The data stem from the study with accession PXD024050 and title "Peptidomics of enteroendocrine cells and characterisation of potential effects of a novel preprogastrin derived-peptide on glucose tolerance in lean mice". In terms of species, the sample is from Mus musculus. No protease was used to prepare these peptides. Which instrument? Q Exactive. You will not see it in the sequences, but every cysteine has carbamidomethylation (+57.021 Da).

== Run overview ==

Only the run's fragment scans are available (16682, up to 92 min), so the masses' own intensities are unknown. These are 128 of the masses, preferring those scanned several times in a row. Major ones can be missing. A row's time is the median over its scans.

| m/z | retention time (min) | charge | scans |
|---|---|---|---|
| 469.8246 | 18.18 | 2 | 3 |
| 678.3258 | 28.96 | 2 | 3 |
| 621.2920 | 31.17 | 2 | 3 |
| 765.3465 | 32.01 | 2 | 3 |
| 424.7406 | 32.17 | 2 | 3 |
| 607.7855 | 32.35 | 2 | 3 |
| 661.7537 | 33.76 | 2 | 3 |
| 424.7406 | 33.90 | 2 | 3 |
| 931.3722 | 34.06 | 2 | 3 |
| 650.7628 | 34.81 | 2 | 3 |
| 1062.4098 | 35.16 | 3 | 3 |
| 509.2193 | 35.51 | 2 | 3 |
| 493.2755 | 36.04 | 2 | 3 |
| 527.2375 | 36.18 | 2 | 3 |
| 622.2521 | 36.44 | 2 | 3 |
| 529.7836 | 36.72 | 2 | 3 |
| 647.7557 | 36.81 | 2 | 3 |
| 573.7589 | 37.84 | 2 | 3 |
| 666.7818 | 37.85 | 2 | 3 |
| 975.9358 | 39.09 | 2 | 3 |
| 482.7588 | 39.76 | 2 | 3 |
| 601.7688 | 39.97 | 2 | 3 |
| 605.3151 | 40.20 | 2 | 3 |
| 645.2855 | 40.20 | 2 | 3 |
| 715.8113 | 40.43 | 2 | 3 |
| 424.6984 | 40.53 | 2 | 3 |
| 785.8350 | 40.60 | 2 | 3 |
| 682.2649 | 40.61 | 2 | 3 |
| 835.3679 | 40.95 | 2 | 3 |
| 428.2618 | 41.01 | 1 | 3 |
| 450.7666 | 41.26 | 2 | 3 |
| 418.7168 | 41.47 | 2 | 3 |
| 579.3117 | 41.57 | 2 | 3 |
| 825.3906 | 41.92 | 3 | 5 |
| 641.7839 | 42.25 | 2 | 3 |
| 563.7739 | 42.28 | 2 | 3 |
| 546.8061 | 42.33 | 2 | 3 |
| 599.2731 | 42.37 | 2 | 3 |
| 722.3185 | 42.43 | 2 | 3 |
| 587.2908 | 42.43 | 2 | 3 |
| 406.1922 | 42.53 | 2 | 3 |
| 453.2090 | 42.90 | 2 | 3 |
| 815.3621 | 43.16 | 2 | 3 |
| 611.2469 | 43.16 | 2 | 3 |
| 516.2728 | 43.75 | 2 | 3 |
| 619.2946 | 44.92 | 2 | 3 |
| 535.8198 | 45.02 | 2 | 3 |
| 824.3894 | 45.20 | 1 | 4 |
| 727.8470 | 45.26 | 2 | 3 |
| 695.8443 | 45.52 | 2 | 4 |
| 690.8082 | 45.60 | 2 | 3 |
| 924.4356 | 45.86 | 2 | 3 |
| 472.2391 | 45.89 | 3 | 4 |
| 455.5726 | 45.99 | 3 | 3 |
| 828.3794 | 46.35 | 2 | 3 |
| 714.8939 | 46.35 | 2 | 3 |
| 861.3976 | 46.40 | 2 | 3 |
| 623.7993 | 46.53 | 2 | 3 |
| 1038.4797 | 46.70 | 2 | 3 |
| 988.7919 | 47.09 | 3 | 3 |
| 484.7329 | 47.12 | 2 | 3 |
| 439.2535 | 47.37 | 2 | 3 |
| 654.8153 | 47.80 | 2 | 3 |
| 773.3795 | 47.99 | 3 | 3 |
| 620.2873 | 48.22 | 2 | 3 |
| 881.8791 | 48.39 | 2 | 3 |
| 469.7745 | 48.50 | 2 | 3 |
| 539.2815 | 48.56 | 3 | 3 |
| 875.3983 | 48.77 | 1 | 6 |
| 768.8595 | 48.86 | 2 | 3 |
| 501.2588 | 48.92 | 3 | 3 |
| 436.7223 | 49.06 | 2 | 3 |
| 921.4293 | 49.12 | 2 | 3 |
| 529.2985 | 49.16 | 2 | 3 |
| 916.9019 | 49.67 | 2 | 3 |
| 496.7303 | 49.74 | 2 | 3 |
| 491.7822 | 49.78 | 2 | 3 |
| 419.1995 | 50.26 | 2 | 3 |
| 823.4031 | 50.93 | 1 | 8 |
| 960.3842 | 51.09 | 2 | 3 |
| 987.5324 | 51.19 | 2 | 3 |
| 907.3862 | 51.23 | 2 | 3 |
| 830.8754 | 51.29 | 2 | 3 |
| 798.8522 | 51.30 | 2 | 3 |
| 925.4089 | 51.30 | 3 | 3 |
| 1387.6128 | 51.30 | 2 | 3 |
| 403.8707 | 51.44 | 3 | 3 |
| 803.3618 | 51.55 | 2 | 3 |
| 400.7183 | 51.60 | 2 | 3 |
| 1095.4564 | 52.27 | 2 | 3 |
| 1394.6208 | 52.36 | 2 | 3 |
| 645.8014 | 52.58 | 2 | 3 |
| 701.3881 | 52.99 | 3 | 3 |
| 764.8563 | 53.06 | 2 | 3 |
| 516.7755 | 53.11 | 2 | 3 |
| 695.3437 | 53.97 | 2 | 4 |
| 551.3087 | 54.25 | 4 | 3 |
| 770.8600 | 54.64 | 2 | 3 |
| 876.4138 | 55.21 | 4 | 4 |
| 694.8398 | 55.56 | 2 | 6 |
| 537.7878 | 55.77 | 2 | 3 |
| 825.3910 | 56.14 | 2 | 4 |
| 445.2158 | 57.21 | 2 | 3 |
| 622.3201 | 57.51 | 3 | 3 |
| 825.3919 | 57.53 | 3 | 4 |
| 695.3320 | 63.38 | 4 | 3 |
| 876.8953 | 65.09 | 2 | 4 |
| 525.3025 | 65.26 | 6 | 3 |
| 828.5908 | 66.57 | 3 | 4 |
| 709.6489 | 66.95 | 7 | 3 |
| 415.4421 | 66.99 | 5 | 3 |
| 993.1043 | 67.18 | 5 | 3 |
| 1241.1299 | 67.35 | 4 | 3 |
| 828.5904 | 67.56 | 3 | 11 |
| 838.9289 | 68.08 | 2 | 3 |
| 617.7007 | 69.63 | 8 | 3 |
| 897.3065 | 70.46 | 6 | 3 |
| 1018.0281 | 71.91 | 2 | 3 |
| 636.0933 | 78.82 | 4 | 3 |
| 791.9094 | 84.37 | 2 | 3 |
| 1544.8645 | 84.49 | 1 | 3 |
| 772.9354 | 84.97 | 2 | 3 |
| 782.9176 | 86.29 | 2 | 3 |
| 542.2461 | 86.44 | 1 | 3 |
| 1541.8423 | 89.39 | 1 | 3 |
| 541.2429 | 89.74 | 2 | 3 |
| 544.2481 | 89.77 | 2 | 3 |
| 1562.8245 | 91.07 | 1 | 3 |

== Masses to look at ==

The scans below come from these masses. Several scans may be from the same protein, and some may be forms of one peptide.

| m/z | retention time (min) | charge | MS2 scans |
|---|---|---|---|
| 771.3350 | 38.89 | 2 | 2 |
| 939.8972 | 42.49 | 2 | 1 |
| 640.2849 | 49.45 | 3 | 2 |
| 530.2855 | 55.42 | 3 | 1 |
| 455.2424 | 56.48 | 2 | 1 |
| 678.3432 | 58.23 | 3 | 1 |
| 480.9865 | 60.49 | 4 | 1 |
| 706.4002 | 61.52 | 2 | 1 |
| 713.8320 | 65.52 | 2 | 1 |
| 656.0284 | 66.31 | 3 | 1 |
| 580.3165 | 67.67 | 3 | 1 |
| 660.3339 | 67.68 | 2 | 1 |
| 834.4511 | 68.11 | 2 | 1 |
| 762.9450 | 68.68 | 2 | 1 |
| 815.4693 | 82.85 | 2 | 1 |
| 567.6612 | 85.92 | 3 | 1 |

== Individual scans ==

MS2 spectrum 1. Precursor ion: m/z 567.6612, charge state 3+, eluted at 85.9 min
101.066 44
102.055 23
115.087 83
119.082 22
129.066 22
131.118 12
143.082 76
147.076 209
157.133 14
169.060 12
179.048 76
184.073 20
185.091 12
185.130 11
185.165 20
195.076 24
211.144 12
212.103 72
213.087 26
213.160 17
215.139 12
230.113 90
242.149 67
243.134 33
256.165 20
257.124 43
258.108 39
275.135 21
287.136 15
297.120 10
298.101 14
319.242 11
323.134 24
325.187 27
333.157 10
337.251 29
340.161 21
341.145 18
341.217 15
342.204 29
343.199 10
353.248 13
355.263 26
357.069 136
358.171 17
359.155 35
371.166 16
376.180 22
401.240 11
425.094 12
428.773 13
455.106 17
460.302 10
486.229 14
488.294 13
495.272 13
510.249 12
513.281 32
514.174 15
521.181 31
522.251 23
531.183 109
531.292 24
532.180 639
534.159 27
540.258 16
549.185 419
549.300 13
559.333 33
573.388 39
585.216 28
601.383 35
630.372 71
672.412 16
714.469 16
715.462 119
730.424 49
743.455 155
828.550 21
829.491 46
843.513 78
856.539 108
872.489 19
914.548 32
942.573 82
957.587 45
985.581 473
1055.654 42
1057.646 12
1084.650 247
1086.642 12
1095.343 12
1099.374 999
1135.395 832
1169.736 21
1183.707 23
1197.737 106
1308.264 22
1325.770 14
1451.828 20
What each peak is: b9 = 985.58, b10 = 1084.65, y2 = 147.08, b7 = 743.46, a7 = 715.46, b8 = 856.54, b11 = 1197.74, a2 = 115.09, b2 = 143.08, b6 = 630.37, a9 = 957.59, y3-H2O = 257.12, y3-NH3 = 258.11, y4-NH3 = 359.16, b5 = 559.33, int. LEV = 342.20, int. LQT-H2O = 325.19, immonium E = 102.06, y2-H2O = 129.07, y4 = 376.18, y3 = 275.14, a11 = 1169.74, b3 = 256.17, y4-H2O = 358.17, int. TQG = 287.14, int. VLQ = 341.22, y5-H2O = 486.23, int. AIFR = 488.29, b8^2 = 428.77, int. LQT = 343.20
Sequence: AAIFRAILEVLQTQGA
How sure: confident, 99%

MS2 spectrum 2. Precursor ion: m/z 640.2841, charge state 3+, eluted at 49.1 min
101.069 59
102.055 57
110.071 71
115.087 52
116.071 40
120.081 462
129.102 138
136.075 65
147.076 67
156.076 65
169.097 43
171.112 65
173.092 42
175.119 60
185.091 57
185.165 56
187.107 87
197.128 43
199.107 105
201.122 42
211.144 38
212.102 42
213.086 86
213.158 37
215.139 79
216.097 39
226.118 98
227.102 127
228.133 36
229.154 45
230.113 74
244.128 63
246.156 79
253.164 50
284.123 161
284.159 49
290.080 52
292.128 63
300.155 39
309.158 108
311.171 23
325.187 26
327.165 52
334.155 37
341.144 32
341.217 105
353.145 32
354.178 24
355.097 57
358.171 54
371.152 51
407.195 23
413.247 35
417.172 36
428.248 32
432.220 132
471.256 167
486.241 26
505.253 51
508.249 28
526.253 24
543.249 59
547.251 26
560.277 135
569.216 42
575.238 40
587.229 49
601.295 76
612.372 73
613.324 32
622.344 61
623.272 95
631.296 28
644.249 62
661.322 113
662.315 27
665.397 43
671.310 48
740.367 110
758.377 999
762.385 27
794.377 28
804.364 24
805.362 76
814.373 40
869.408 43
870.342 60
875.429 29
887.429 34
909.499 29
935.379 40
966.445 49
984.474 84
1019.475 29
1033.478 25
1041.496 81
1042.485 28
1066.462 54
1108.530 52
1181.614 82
What each peak is: y7 = 758.38, immonium F = 120.08, int. PDA = 284.12, y5 = 560.28, y4 = 432.22, y6 = 661.32, y7-H2O = 740.37, int. PTQ-H2O = 309.16, y9 = 984.47, y10 = 1041.50, y2 = 246.16, y16-H2O^2 = 805.36, b3 = 292.13, y1 = 175.12, y5-NH3 = 543.25, immonium E = 102.06, y3-NH3 = 358.17, int. PTQ = 327.17, int. PDASSE = 587.23, y8-H2O = 869.41, y16^2 = 814.37, b6 = 575.24, b10 = 935.38, y8 = 887.43, a6 = 547.25
Sequence: SGFPDASSEGPEPTQGEAR
How sure: confident, 99%

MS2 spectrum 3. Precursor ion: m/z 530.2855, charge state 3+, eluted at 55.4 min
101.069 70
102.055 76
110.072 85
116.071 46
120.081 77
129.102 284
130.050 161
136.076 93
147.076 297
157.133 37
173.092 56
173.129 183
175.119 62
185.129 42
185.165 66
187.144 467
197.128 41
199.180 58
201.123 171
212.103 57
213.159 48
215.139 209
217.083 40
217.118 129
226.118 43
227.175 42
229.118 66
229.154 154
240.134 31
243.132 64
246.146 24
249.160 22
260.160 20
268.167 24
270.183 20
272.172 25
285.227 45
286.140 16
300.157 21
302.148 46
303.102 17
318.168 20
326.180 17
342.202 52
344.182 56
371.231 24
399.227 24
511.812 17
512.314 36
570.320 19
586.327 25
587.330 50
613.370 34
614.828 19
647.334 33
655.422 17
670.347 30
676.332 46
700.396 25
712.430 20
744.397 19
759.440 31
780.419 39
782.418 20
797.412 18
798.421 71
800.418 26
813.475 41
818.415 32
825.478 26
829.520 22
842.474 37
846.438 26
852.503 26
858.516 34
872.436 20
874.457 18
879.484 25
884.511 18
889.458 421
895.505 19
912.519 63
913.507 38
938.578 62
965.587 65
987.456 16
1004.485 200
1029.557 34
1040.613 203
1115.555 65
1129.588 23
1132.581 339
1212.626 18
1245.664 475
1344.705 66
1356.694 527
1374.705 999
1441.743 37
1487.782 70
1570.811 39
What each peak is: y13 = 1374.71, y13-H2O = 1356.69, y12 = 1245.66, a2 = 187.14, y9 = 889.46, y11 = 1132.58, b2 = 215.14, y10 = 1004.49, immonium E = 102.06, y14 = 1487.78, y11-NH3 = 1115.56, int. IE = 243.13, y1 = 175.12, b3 = 344.18, y7 = 676.33, b2-H2O = 197.13, b8 = 913.51, b13-H2O^2 = 670.35, int. EIK = 371.23, y9-NH3 = 872.44, y12-NH3^2 = 614.83, y14^2 = 744.40, b8-H2O = 895.51, y10-NH3 = 987.46
Sequence: TIEIKDGRGQASTGR
How sure: confident, 99%

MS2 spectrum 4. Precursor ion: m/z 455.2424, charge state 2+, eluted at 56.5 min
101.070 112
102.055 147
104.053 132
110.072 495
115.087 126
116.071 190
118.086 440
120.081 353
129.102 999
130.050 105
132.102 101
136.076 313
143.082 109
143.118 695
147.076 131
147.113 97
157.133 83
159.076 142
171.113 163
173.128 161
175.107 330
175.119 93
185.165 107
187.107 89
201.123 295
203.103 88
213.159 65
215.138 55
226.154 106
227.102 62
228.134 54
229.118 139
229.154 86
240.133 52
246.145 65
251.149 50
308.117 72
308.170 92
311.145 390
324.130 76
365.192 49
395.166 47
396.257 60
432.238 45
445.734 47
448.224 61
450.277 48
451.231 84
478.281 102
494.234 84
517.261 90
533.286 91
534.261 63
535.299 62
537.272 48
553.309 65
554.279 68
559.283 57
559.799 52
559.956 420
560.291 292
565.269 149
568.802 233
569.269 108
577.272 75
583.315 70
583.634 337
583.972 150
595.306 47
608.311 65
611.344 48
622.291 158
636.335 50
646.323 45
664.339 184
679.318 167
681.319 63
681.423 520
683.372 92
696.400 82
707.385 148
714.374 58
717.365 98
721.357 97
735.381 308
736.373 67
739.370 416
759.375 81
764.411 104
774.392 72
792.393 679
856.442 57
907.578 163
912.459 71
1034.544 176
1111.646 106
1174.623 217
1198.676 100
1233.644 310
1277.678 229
What each peak is: a2 = 143.12, b9 = 792.39, immonium H = 110.07, y1 = 118.09, y8 = 739.37, y2 = 175.11, b8 = 735.38, b7 = 664.34, b2 = 171.11, a8 = 707.39, immonium E = 102.06, y6 = 569.27, b5 = 478.28, b8-H2O = 717.37, y8-H2O = 721.36, int. GIH = 308.17, int. HGE = 324.13, b9-H2O = 774.39, y3 = 246.15, b6 = 535.30, b3 = 228.13, int. GIHG = 365.19, int. HGEA = 395.17, b7-H2O = 646.32
Sequence: GLGIHGEAGV
How sure: confident, 99%

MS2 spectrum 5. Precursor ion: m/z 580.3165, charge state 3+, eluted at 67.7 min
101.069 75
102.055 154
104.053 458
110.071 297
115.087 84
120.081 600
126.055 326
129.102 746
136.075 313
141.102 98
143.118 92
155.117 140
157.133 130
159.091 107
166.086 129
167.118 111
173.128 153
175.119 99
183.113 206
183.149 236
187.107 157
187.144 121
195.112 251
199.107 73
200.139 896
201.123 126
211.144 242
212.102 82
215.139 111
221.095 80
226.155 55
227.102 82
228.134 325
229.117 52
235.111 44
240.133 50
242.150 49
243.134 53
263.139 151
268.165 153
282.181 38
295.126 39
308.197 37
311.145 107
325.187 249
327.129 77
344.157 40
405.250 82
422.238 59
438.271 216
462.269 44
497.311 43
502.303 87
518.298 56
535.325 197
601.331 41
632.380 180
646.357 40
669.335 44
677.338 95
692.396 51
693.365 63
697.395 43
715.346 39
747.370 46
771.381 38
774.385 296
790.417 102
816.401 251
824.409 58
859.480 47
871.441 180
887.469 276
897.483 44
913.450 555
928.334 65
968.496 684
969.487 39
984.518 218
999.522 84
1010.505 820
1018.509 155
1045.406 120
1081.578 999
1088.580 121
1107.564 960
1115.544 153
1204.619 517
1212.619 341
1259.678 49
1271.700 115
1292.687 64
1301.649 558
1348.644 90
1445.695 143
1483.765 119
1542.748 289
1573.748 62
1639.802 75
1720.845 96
What each peak is: y11 = 1107.56, a2 = 200.14, y10 = 1010.51, y13 = 1301.65, y9 = 913.45, y12 = 1204.62, immonium M = 104.05, b2 = 228.13, y8 = 816.40, b3 = 325.19, b4 = 438.27, b5 = 535.33, b6 = 632.38, int. PLPPP = 502.30, int. PLPP = 405.25, y2 = 221.10, b5-NH3 = 518.30, int. PLP = 308.20
Sequence: NLPLPPPPPPRGGDLMA
How sure: confident, 99%

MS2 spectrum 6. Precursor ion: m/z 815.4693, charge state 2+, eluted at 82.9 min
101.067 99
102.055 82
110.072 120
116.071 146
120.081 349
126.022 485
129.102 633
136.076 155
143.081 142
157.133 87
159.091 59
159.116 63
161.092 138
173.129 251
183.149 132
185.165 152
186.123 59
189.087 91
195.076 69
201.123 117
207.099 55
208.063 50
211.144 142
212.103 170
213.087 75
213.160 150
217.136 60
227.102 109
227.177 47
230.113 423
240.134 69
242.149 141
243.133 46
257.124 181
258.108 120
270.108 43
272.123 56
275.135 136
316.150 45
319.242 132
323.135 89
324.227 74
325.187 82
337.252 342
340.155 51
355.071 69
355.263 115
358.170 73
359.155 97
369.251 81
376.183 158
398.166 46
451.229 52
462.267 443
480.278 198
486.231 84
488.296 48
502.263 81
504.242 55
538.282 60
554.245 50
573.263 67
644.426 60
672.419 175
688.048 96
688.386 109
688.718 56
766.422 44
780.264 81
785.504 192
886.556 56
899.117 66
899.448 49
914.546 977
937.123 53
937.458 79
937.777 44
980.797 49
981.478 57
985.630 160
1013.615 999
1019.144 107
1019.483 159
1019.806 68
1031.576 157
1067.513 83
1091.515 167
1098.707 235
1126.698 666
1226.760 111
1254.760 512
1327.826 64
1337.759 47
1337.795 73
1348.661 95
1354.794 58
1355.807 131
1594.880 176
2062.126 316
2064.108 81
Compared with scan 1, the neutral mass is about 71.04 Da lighter. The peaks in common include scan 1's y3 and y4. Moved by the same mass: that scan's b5 to 488.30 (b4 here), b7 to 672.42 (b6 here), b8 to 785.50 (b7 here), b9 to 914.55 (b8 here), b10 to 1013.62 (b9 here).
What each peak is: b9 = 1013.62, b8 = 914.55, b10 = 1126.70, b11 = 1254.76, immonium F = 120.08, a10 = 1098.71, b7 = 785.50, y3-H2O = 257.12, b6 = 672.42, y4 = 376.18, y3 = 275.14, b12 = 1355.81, y3-NH3 = 258.11, a11 = 1226.76, y4-NH3 = 359.16, a2 = 157.13, y5-H2O = 486.23, immonium E = 102.06, b12-H2O = 1337.80, y4-H2O = 358.17, a6 = 644.43, a8 = 886.56, y5 = 504.24, b4 = 488.30
Sequence: AIFRAILEVLQTQGA
How sure: confident, 99%

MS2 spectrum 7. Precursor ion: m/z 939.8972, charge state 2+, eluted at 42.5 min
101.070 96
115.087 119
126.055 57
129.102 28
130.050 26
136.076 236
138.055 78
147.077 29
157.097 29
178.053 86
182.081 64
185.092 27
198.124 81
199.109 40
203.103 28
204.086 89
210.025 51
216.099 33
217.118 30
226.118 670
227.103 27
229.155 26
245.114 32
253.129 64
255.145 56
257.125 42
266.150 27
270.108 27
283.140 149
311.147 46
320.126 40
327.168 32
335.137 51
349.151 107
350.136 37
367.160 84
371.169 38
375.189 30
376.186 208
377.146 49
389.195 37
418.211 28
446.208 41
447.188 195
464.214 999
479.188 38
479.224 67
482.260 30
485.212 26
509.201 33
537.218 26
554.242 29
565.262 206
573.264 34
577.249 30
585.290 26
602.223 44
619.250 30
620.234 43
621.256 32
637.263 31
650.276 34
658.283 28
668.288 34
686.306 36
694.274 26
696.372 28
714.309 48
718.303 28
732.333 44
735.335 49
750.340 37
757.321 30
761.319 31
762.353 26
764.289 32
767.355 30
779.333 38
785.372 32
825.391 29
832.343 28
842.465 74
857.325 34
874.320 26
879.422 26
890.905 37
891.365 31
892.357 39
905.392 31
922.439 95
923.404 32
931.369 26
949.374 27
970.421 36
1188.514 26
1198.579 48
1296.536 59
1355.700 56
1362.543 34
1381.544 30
What each peak is: y4 = 464.21, immonium Y = 136.08, y5 = 565.26, y4-NH3 = 447.19, int. PQG = 283.14, y3-H2O = 349.15, immonium Q = 101.07, y3 = 367.16, y1 = 182.08, b13-H2O = 1296.54, int. YGN = 335.14, b4-H2O = 377.15, y7-H2O = 732.33, b6-NH3 = 620.23, b3-H2O = 320.13, y3-NH3 = 350.14, y7 = 750.34, y9 = 970.42, b5 = 509.20, int. QTP = 327.17, b8-NH3 = 764.29, b6 = 637.26, b9-H2O = 891.37, b6-H2O = 619.25, a2 = 147.08, b10-NH3 = 949.37, b7 = 694.27
Sequence: SSYGNQGSQGYGQTPQGY
How sure: confident, 99%

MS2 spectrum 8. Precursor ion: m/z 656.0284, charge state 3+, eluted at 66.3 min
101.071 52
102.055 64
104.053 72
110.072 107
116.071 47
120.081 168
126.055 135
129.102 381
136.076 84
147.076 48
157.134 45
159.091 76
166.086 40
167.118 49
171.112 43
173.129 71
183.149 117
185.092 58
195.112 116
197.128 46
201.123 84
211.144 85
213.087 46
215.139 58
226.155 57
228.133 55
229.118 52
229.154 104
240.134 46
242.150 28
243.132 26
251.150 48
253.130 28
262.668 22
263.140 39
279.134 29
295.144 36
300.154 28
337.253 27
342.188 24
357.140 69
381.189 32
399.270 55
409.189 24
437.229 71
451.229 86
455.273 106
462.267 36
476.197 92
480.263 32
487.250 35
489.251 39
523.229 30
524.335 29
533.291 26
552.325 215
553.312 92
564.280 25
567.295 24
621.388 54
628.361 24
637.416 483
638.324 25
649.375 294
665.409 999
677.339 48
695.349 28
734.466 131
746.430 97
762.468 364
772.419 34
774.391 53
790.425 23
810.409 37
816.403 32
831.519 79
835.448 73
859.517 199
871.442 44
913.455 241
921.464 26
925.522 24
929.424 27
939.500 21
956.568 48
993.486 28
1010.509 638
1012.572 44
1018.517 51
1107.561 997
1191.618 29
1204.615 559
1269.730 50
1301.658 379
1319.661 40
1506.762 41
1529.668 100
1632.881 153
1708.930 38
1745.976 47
Compared with scan 5, the neutral mass is about 227.14 Da heavier. Recurring here: scan 5's y8, y9, y10, y11, y12 and y13. Shifted by that mass: scan 5's b2 to 455.27 (b4 here), b3 to 552.33 (b5 here), b4 to 665.41 (b6 here), b5 to 762.47 (b7 here), b6 to 859.52 (b8 here).
What each peak is: b6 = 665.41, y11 = 1107.56, y10 = 1010.51, y12 = 1204.62, a6 = 637.42, y13 = 1301.66, b7 = 762.47, y9 = 913.46, b5 = 552.33, b8 = 859.52, a7 = 734.47, int. LP-CO = 183.15, int. PP = 195.11, b4 = 455.27, int. LP = 211.14, int. DL-CO = 201.12, a8 = 831.52, immonium M = 104.05, int. NL = 228.13, int. DL = 229.12, int. PP-CO = 167.12, b9 = 956.57, b17 = 1745.98, y8 = 816.40, y10-NH3 = 993.49, b3 = 342.19, y18-NH3^2 = 939.50
Sequence: ARNLPLPPPPPPRGGDLMA
How sure: confident, 99%

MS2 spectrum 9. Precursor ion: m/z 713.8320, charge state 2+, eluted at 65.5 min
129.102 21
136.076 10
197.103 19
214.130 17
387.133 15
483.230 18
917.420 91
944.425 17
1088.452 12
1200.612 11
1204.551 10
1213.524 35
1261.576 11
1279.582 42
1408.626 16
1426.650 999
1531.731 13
What each peak is: parent = 1426.65, b8 = 917.42, y11 = 1213.52, b2-NH3 = 197.10, b5 = 483.23, y8 = 944.43, b2 = 214.13, b10-NH3 = 1088.45, b12 = 1261.58, b11 = 1204.55, immonium Y = 136.08
Sequence: GRPGDRYDGMVGF
How sure: fairly confident, 90%

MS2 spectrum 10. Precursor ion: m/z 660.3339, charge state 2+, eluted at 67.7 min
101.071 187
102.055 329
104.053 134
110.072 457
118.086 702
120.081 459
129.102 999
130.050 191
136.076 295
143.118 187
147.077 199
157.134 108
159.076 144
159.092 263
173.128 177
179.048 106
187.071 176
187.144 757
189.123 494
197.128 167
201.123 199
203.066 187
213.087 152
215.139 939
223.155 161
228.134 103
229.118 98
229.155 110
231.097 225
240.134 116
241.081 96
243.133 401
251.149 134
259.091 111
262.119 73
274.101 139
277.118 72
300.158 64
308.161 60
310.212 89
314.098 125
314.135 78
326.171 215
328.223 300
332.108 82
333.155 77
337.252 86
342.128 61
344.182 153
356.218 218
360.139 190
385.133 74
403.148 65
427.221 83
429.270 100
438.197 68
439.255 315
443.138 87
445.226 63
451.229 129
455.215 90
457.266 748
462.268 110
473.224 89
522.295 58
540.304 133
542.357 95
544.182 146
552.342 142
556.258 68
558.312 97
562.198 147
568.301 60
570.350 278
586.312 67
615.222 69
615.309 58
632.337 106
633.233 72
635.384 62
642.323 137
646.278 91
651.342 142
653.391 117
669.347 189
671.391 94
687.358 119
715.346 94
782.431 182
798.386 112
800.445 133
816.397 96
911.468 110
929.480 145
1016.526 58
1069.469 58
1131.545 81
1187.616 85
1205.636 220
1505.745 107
What each peak is: b2 = 215.14, a2 = 187.14, b4 = 457.27, y1 = 118.09, y2 = 189.12, immonium E = 102.06, b4-H2O = 439.26, b3 = 328.22, b5 = 570.35, int. LLE = 356.22, int. EIT-H2O = 326.17, int. TEE = 360.14, b7-H2O = 782.43, b2-H2O = 197.13, int. EIT = 344.18, b8 = 929.48, b5-H2O = 552.34, int. SDA = 274.10, b7 = 800.45, int. ESD-H2O = 314.10, b6-H2O = 653.39, b8-H2O = 911.47, a4 = 429.27, a5 = 542.36, b6 = 671.39, b3-H2O = 310.21, int. EITE = 473.22, int. ESD = 332.11, b10 = 1131.55, int. ESDA = 403.15, int. TEE-H2O = 342.13, b9 = 1016.53
Sequence: TLLEITEESDAV
How sure: confident, 99%

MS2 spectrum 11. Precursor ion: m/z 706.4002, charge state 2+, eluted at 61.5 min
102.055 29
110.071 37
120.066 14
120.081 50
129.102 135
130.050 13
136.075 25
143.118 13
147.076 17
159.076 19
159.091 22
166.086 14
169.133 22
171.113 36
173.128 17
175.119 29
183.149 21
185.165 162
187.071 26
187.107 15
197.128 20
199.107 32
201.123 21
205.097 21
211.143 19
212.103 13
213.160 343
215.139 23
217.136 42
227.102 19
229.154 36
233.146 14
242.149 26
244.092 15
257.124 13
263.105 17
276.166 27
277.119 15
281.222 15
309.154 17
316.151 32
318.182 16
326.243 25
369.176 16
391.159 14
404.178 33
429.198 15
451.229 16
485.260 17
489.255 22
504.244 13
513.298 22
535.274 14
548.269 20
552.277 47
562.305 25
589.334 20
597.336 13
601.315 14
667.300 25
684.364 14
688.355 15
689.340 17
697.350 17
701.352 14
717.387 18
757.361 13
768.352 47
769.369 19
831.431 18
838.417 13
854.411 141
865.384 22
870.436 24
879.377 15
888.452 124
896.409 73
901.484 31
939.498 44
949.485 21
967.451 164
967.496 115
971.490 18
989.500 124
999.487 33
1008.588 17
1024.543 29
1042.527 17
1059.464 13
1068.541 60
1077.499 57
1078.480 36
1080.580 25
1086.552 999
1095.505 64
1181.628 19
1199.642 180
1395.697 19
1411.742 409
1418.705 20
What each peak is: y10 = 1086.55, b2 = 213.16, y11 = 1199.64, a2 = 185.17, y9 = 989.50, y8 = 888.45, y10-H2O = 1068.54, int. PT-CO = 171.11, int. PT = 199.11, y1-H2O = 102.06, b3 = 326.24, y8-H2O = 870.44, y2-H2O = 215.14, int. LP-CO = 183.15, y5 = 589.33, int. TG = 159.08, y11-H2O = 1181.63, int. LP = 211.14, y9-H2O = 971.49, y6 = 717.39, y7 = 831.43, y1 = 120.07, y2 = 233.15
Sequence: VLLPTGNQRAELT
How sure: confident, 99%

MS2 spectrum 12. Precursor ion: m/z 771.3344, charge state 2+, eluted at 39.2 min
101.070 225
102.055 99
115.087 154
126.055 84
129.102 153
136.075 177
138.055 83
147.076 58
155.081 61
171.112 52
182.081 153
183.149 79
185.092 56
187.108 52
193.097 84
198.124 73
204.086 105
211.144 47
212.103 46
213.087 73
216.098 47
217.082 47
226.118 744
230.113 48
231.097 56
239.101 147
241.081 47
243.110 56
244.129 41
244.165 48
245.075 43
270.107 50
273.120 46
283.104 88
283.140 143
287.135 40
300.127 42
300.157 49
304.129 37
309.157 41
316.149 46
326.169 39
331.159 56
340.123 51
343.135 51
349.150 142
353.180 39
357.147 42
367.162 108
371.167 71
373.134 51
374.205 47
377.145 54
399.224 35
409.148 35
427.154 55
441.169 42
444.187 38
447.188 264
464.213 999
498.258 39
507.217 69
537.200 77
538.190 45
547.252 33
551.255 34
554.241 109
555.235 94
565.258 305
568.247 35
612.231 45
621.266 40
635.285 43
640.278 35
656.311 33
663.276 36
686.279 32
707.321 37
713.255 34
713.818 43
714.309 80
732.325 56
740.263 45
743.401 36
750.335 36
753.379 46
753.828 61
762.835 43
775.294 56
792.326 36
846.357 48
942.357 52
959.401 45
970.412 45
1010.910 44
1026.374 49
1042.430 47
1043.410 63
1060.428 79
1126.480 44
Relative to scan 7, the neutral mass is about 337.13 Da lighter. Shared peaks include scan 7's y1, y3, y4, y5, y7 and y9. Moved by the same mass: scan 7's b7 to 357.15 (b4 here).
What each peak is: y4 = 464.21, y5 = 565.26, y4-NH3 = 447.19, immonium Q = 101.07, immonium Y = 136.08, y1 = 182.08, y2 = 239.10, int. PQG = 283.14, y3-H2O = 349.15, b6-H2O = 554.24, y3 = 367.16, b3-NH3 = 283.10, b11-H2O = 1060.43, b8-NH3 = 775.29, y7-H2O = 732.33, b5-NH3 = 427.15, b4-NH3 = 340.12, int. QGS = 273.12, b10-H2O = 959.40, y9 = 970.41, b7-NH3 = 612.23, parent-NH3^2 = 762.84, b4 = 357.15, b3 = 300.13, int. GQT = 287.14, b5 = 444.19, y7 = 750.34, b8 = 792.33, y5-H2O = 547.25
Sequence: GNQGSQGYGQTPQGY
How sure: confident, 98%

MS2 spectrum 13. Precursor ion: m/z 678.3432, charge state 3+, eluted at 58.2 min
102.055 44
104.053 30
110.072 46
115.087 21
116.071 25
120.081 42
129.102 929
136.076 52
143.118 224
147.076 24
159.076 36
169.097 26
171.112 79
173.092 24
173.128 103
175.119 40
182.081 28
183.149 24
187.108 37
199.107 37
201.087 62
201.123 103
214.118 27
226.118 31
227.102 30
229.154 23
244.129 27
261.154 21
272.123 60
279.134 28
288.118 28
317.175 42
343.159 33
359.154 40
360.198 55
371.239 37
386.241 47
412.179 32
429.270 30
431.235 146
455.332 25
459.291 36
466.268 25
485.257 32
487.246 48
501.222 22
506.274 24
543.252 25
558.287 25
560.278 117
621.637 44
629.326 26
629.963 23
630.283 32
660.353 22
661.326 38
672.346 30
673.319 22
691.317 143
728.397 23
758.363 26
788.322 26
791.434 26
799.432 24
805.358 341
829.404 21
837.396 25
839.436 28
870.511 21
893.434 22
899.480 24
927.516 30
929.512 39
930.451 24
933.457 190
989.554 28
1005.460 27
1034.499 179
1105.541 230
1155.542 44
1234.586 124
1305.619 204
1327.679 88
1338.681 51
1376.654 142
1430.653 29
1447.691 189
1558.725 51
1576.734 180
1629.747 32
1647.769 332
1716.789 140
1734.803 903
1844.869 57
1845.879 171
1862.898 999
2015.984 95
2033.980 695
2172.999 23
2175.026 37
What each peak is: y19 = 1862.90, y18 = 1734.80, y8 = 805.36, y17 = 1647.77, y11 = 1105.54, a2 = 143.12, y13 = 1305.62, y9 = 933.46, y15 = 1447.69, y16 = 1576.73, y10 = 1034.50, y19-NH3 = 1845.88, y5 = 431.24, y7 = 691.32, y14 = 1376.65, y18-H2O = 1716.79, y12 = 1234.59, y6 = 560.28, b2 = 171.11, int. AE = 201.09, int. AEA = 272.12, y4 = 360.20, y16-H2O = 1558.73, b4 = 386.24, immonium E = 102.06, y19^3 = 621.64, y1 = 175.12, int. SAEA = 359.15, int. SA = 159.08, int. AEAA = 343.16, y17-H2O = 1629.75, immonium M = 104.05, y15-NH3 = 1430.65, int. SAE = 288.12, int. AAA = 214.12, y6-NH3 = 543.25, int. AT = 173.09, b9 = 799.43, b8 = 728.40
Sequence: AVKSAEAAAEATKNMEAGAGR
How sure: confident, 99%

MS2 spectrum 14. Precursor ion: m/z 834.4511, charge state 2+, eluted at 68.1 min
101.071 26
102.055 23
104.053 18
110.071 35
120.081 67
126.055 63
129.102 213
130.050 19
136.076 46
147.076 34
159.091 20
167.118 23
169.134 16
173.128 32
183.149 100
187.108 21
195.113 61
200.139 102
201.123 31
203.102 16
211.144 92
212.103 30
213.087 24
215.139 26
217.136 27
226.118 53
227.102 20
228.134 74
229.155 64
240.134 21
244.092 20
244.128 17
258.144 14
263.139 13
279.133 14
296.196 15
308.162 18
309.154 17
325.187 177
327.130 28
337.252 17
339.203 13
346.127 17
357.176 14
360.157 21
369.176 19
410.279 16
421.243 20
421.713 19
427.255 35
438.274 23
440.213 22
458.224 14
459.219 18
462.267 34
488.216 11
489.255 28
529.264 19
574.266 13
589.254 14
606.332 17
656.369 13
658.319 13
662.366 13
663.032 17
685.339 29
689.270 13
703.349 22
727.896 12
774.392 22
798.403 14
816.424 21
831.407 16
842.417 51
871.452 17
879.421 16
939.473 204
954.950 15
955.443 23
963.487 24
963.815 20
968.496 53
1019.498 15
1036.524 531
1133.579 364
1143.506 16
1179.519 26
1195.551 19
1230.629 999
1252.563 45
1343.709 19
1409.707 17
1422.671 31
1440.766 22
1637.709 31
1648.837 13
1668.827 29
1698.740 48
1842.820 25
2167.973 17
Relative to scan 5, the neutral mass is about 71.04 Da lighter. Shared peaks include scan 5's b2, b3 and b4. Shifted by that mass: scan 5's y9 to 842.42 (y8 here), y10 to 939.47 (y9 here), y11 to 1036.52 (y10 here), y12 to 1133.58 (y11 here), y13 to 1230.63 (y12 here).
What each peak is: y12 = 1230.63, y10 = 1036.52, y11 = 1133.58, y9 = 939.47, b3 = 325.19, a2 = 200.14, int. LP-CO = 183.15, int. LP = 211.14, b2 = 228.13, int. PP = 195.11, y8 = 842.42, int. PP-CO = 167.12, b4 = 438.27, y14 = 1440.77, y3-H2O = 360.16, b4-NH3 = 421.24, y8^2 = 421.71, y13 = 1343.71, immonium M = 104.05, b3-NH3 = 308.16, y10-NH3 = 1019.50, y2 = 263.14
Sequence: NLPLPPPPPPRGGDLM
How sure: confident, 99%

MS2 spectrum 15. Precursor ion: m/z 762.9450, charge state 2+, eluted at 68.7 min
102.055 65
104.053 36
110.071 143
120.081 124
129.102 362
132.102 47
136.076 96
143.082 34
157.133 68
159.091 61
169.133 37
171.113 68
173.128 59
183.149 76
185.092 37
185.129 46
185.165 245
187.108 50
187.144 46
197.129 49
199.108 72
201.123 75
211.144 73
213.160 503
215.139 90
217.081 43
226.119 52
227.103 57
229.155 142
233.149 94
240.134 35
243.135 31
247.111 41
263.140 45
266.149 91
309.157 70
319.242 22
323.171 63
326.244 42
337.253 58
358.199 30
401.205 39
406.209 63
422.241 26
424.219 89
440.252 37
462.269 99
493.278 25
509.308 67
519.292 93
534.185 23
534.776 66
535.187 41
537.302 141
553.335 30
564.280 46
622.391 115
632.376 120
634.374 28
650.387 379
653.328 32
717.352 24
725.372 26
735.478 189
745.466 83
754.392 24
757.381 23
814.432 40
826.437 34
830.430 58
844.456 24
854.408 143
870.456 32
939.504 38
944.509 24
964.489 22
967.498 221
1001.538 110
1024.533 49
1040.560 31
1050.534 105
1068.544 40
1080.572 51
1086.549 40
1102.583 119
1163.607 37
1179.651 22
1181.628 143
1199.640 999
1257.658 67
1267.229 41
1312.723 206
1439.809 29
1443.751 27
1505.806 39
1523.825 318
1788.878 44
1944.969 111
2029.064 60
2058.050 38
Against scan 11, the neutral mass is about 113.09 Da heavier. Shared peaks include scan 11's b2 and b3. Moved by the same mass: scan 11's y1 to 233.15 (y2 here), y7 to 944.51 (y8 here), y8 to 1001.54 (y9 here), y9 to 1102.58 (y10 here), y10 to 1199.64 (y11 here).
What each peak is: y11 = 1199.64, b2 = 213.16, a2 = 185.17, y12 = 1312.72, y11-H2O = 1181.63, y10 = 1102.58, y9 = 1001.54, y2 = 233.15, y2-H2O = 215.14, immonium E = 102.06, y1 = 132.10, b3 = 326.24, y8 = 944.51, b11 = 1179.65
Sequence: VLLPTGNQRAELTL
How sure: confident, 99%

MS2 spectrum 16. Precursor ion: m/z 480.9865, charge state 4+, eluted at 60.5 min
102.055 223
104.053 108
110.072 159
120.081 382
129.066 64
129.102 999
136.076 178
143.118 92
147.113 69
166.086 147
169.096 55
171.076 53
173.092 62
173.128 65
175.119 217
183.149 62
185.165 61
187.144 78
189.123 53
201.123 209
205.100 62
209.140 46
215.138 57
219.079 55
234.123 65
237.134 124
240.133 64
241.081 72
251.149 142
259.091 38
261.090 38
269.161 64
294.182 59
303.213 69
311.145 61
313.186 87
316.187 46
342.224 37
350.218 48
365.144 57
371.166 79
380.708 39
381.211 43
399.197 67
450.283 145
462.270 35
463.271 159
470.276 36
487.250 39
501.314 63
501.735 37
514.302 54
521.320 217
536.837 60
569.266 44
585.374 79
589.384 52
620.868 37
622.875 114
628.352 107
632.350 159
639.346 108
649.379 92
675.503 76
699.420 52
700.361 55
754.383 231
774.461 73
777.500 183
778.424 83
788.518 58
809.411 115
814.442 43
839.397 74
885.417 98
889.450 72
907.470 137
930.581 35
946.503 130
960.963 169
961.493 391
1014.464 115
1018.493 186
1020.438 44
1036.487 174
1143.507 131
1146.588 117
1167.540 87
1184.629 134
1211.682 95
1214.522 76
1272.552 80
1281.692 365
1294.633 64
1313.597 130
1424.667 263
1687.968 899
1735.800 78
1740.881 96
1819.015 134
What each peak is: immonium F = 120.08, b7 = 754.38, immonium E = 102.06, y1 = 175.12, y4 = 521.32, y8-H2O = 1018.49, y8 = 1036.49, parent^2 = 960.96, y5-NH3 = 632.35, y3 = 450.28, y7 = 907.47, b10 = 1143.51, b9 = 1014.46, b6 = 639.35, immonium M = 104.05, b8 = 885.42, y5 = 649.38, y9 = 1167.54, y6 = 778.42, b11 = 1272.55, y14 = 1735.80, y7-H2O = 889.45, y2 = 303.21, b2-NH3 = 169.10, y6-H2O^2 = 380.71, b3 = 342.22
Sequence: GKRPAEDMEEEQAFKR
How sure: confident, 98%

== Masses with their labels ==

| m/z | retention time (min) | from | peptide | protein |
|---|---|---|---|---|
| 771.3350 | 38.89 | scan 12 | GNQGSQGYGQTPQGY | Taf15 |
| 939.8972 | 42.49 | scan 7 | SSYGNQGSQGYGQTPQGY | Taf15 |
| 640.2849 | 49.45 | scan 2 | SGFPDASSEGPEPTQGEAR | Cavin1 |
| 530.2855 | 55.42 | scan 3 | TIEIKDGRGQASTGR | Smtn |
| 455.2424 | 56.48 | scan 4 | GLGIHGEAGV | Tkfc |
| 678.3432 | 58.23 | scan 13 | AVKSAEAAAEATKNMEAGAGR | Tkfc |
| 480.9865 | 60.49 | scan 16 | GKRPAEDMEEEQAFKR | Hnrnpk |
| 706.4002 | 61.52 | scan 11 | VLLPTGNQRAELT | Smtn |
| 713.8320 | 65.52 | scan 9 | GRPGDRYDGMVGF | Hnrnpk |
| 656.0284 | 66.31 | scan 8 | ARNLPLPPPPPPRGGDLMA | Hnrnpk |
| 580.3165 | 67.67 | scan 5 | NLPLPPPPPPRGGDLMA | Hnrnpk |
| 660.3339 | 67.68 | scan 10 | TLLEITEESDAV | Cavin1 |
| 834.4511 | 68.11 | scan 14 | NLPLPPPPPPRGGDLM | Hnrnpk |
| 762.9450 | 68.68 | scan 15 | VLLPTGNQRAELTL | Smtn |
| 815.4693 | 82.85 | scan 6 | AIFRAILEVLQTQGA | Tkfc |
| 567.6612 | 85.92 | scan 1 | AAIFRAILEVLQTQGA | Tkfc |

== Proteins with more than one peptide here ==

- Scans 1, 4, 6 and 13: 4 peptides of Triokinase/FMN cyclase (Tkfc, Q8VC30). These scans cover residues 217-226, 523-543 and 563-578 of its 578 residues.
- Scans 2 and 10: 2 peptides of Caveolae-associated protein 1 (Cavin1, O54724). These scans cover residues 14-32 and 373-384 of its 392 residues.
- Scans 3, 11 and 15: 3 peptides of Smoothelin (Smtn, Q921U8). These scans cover residues 460-488 of its 923 residues.
- Scans 5, 8, 9, 14 and 16: 5 peptides of Heterogeneous nuclear ribonucleoprotein K (Hnrnpk, P61979). These scans cover residues 20-35, 304-322 and 327-339 of its 463 residues.
- Scans 7 and 12: 2 peptides of TAF15 RNA polymerase II, TATA box binding protein (TBP)-associated factor (Taf15, Q8BQ46). These scans cover residues 18-35 of its 557 residues.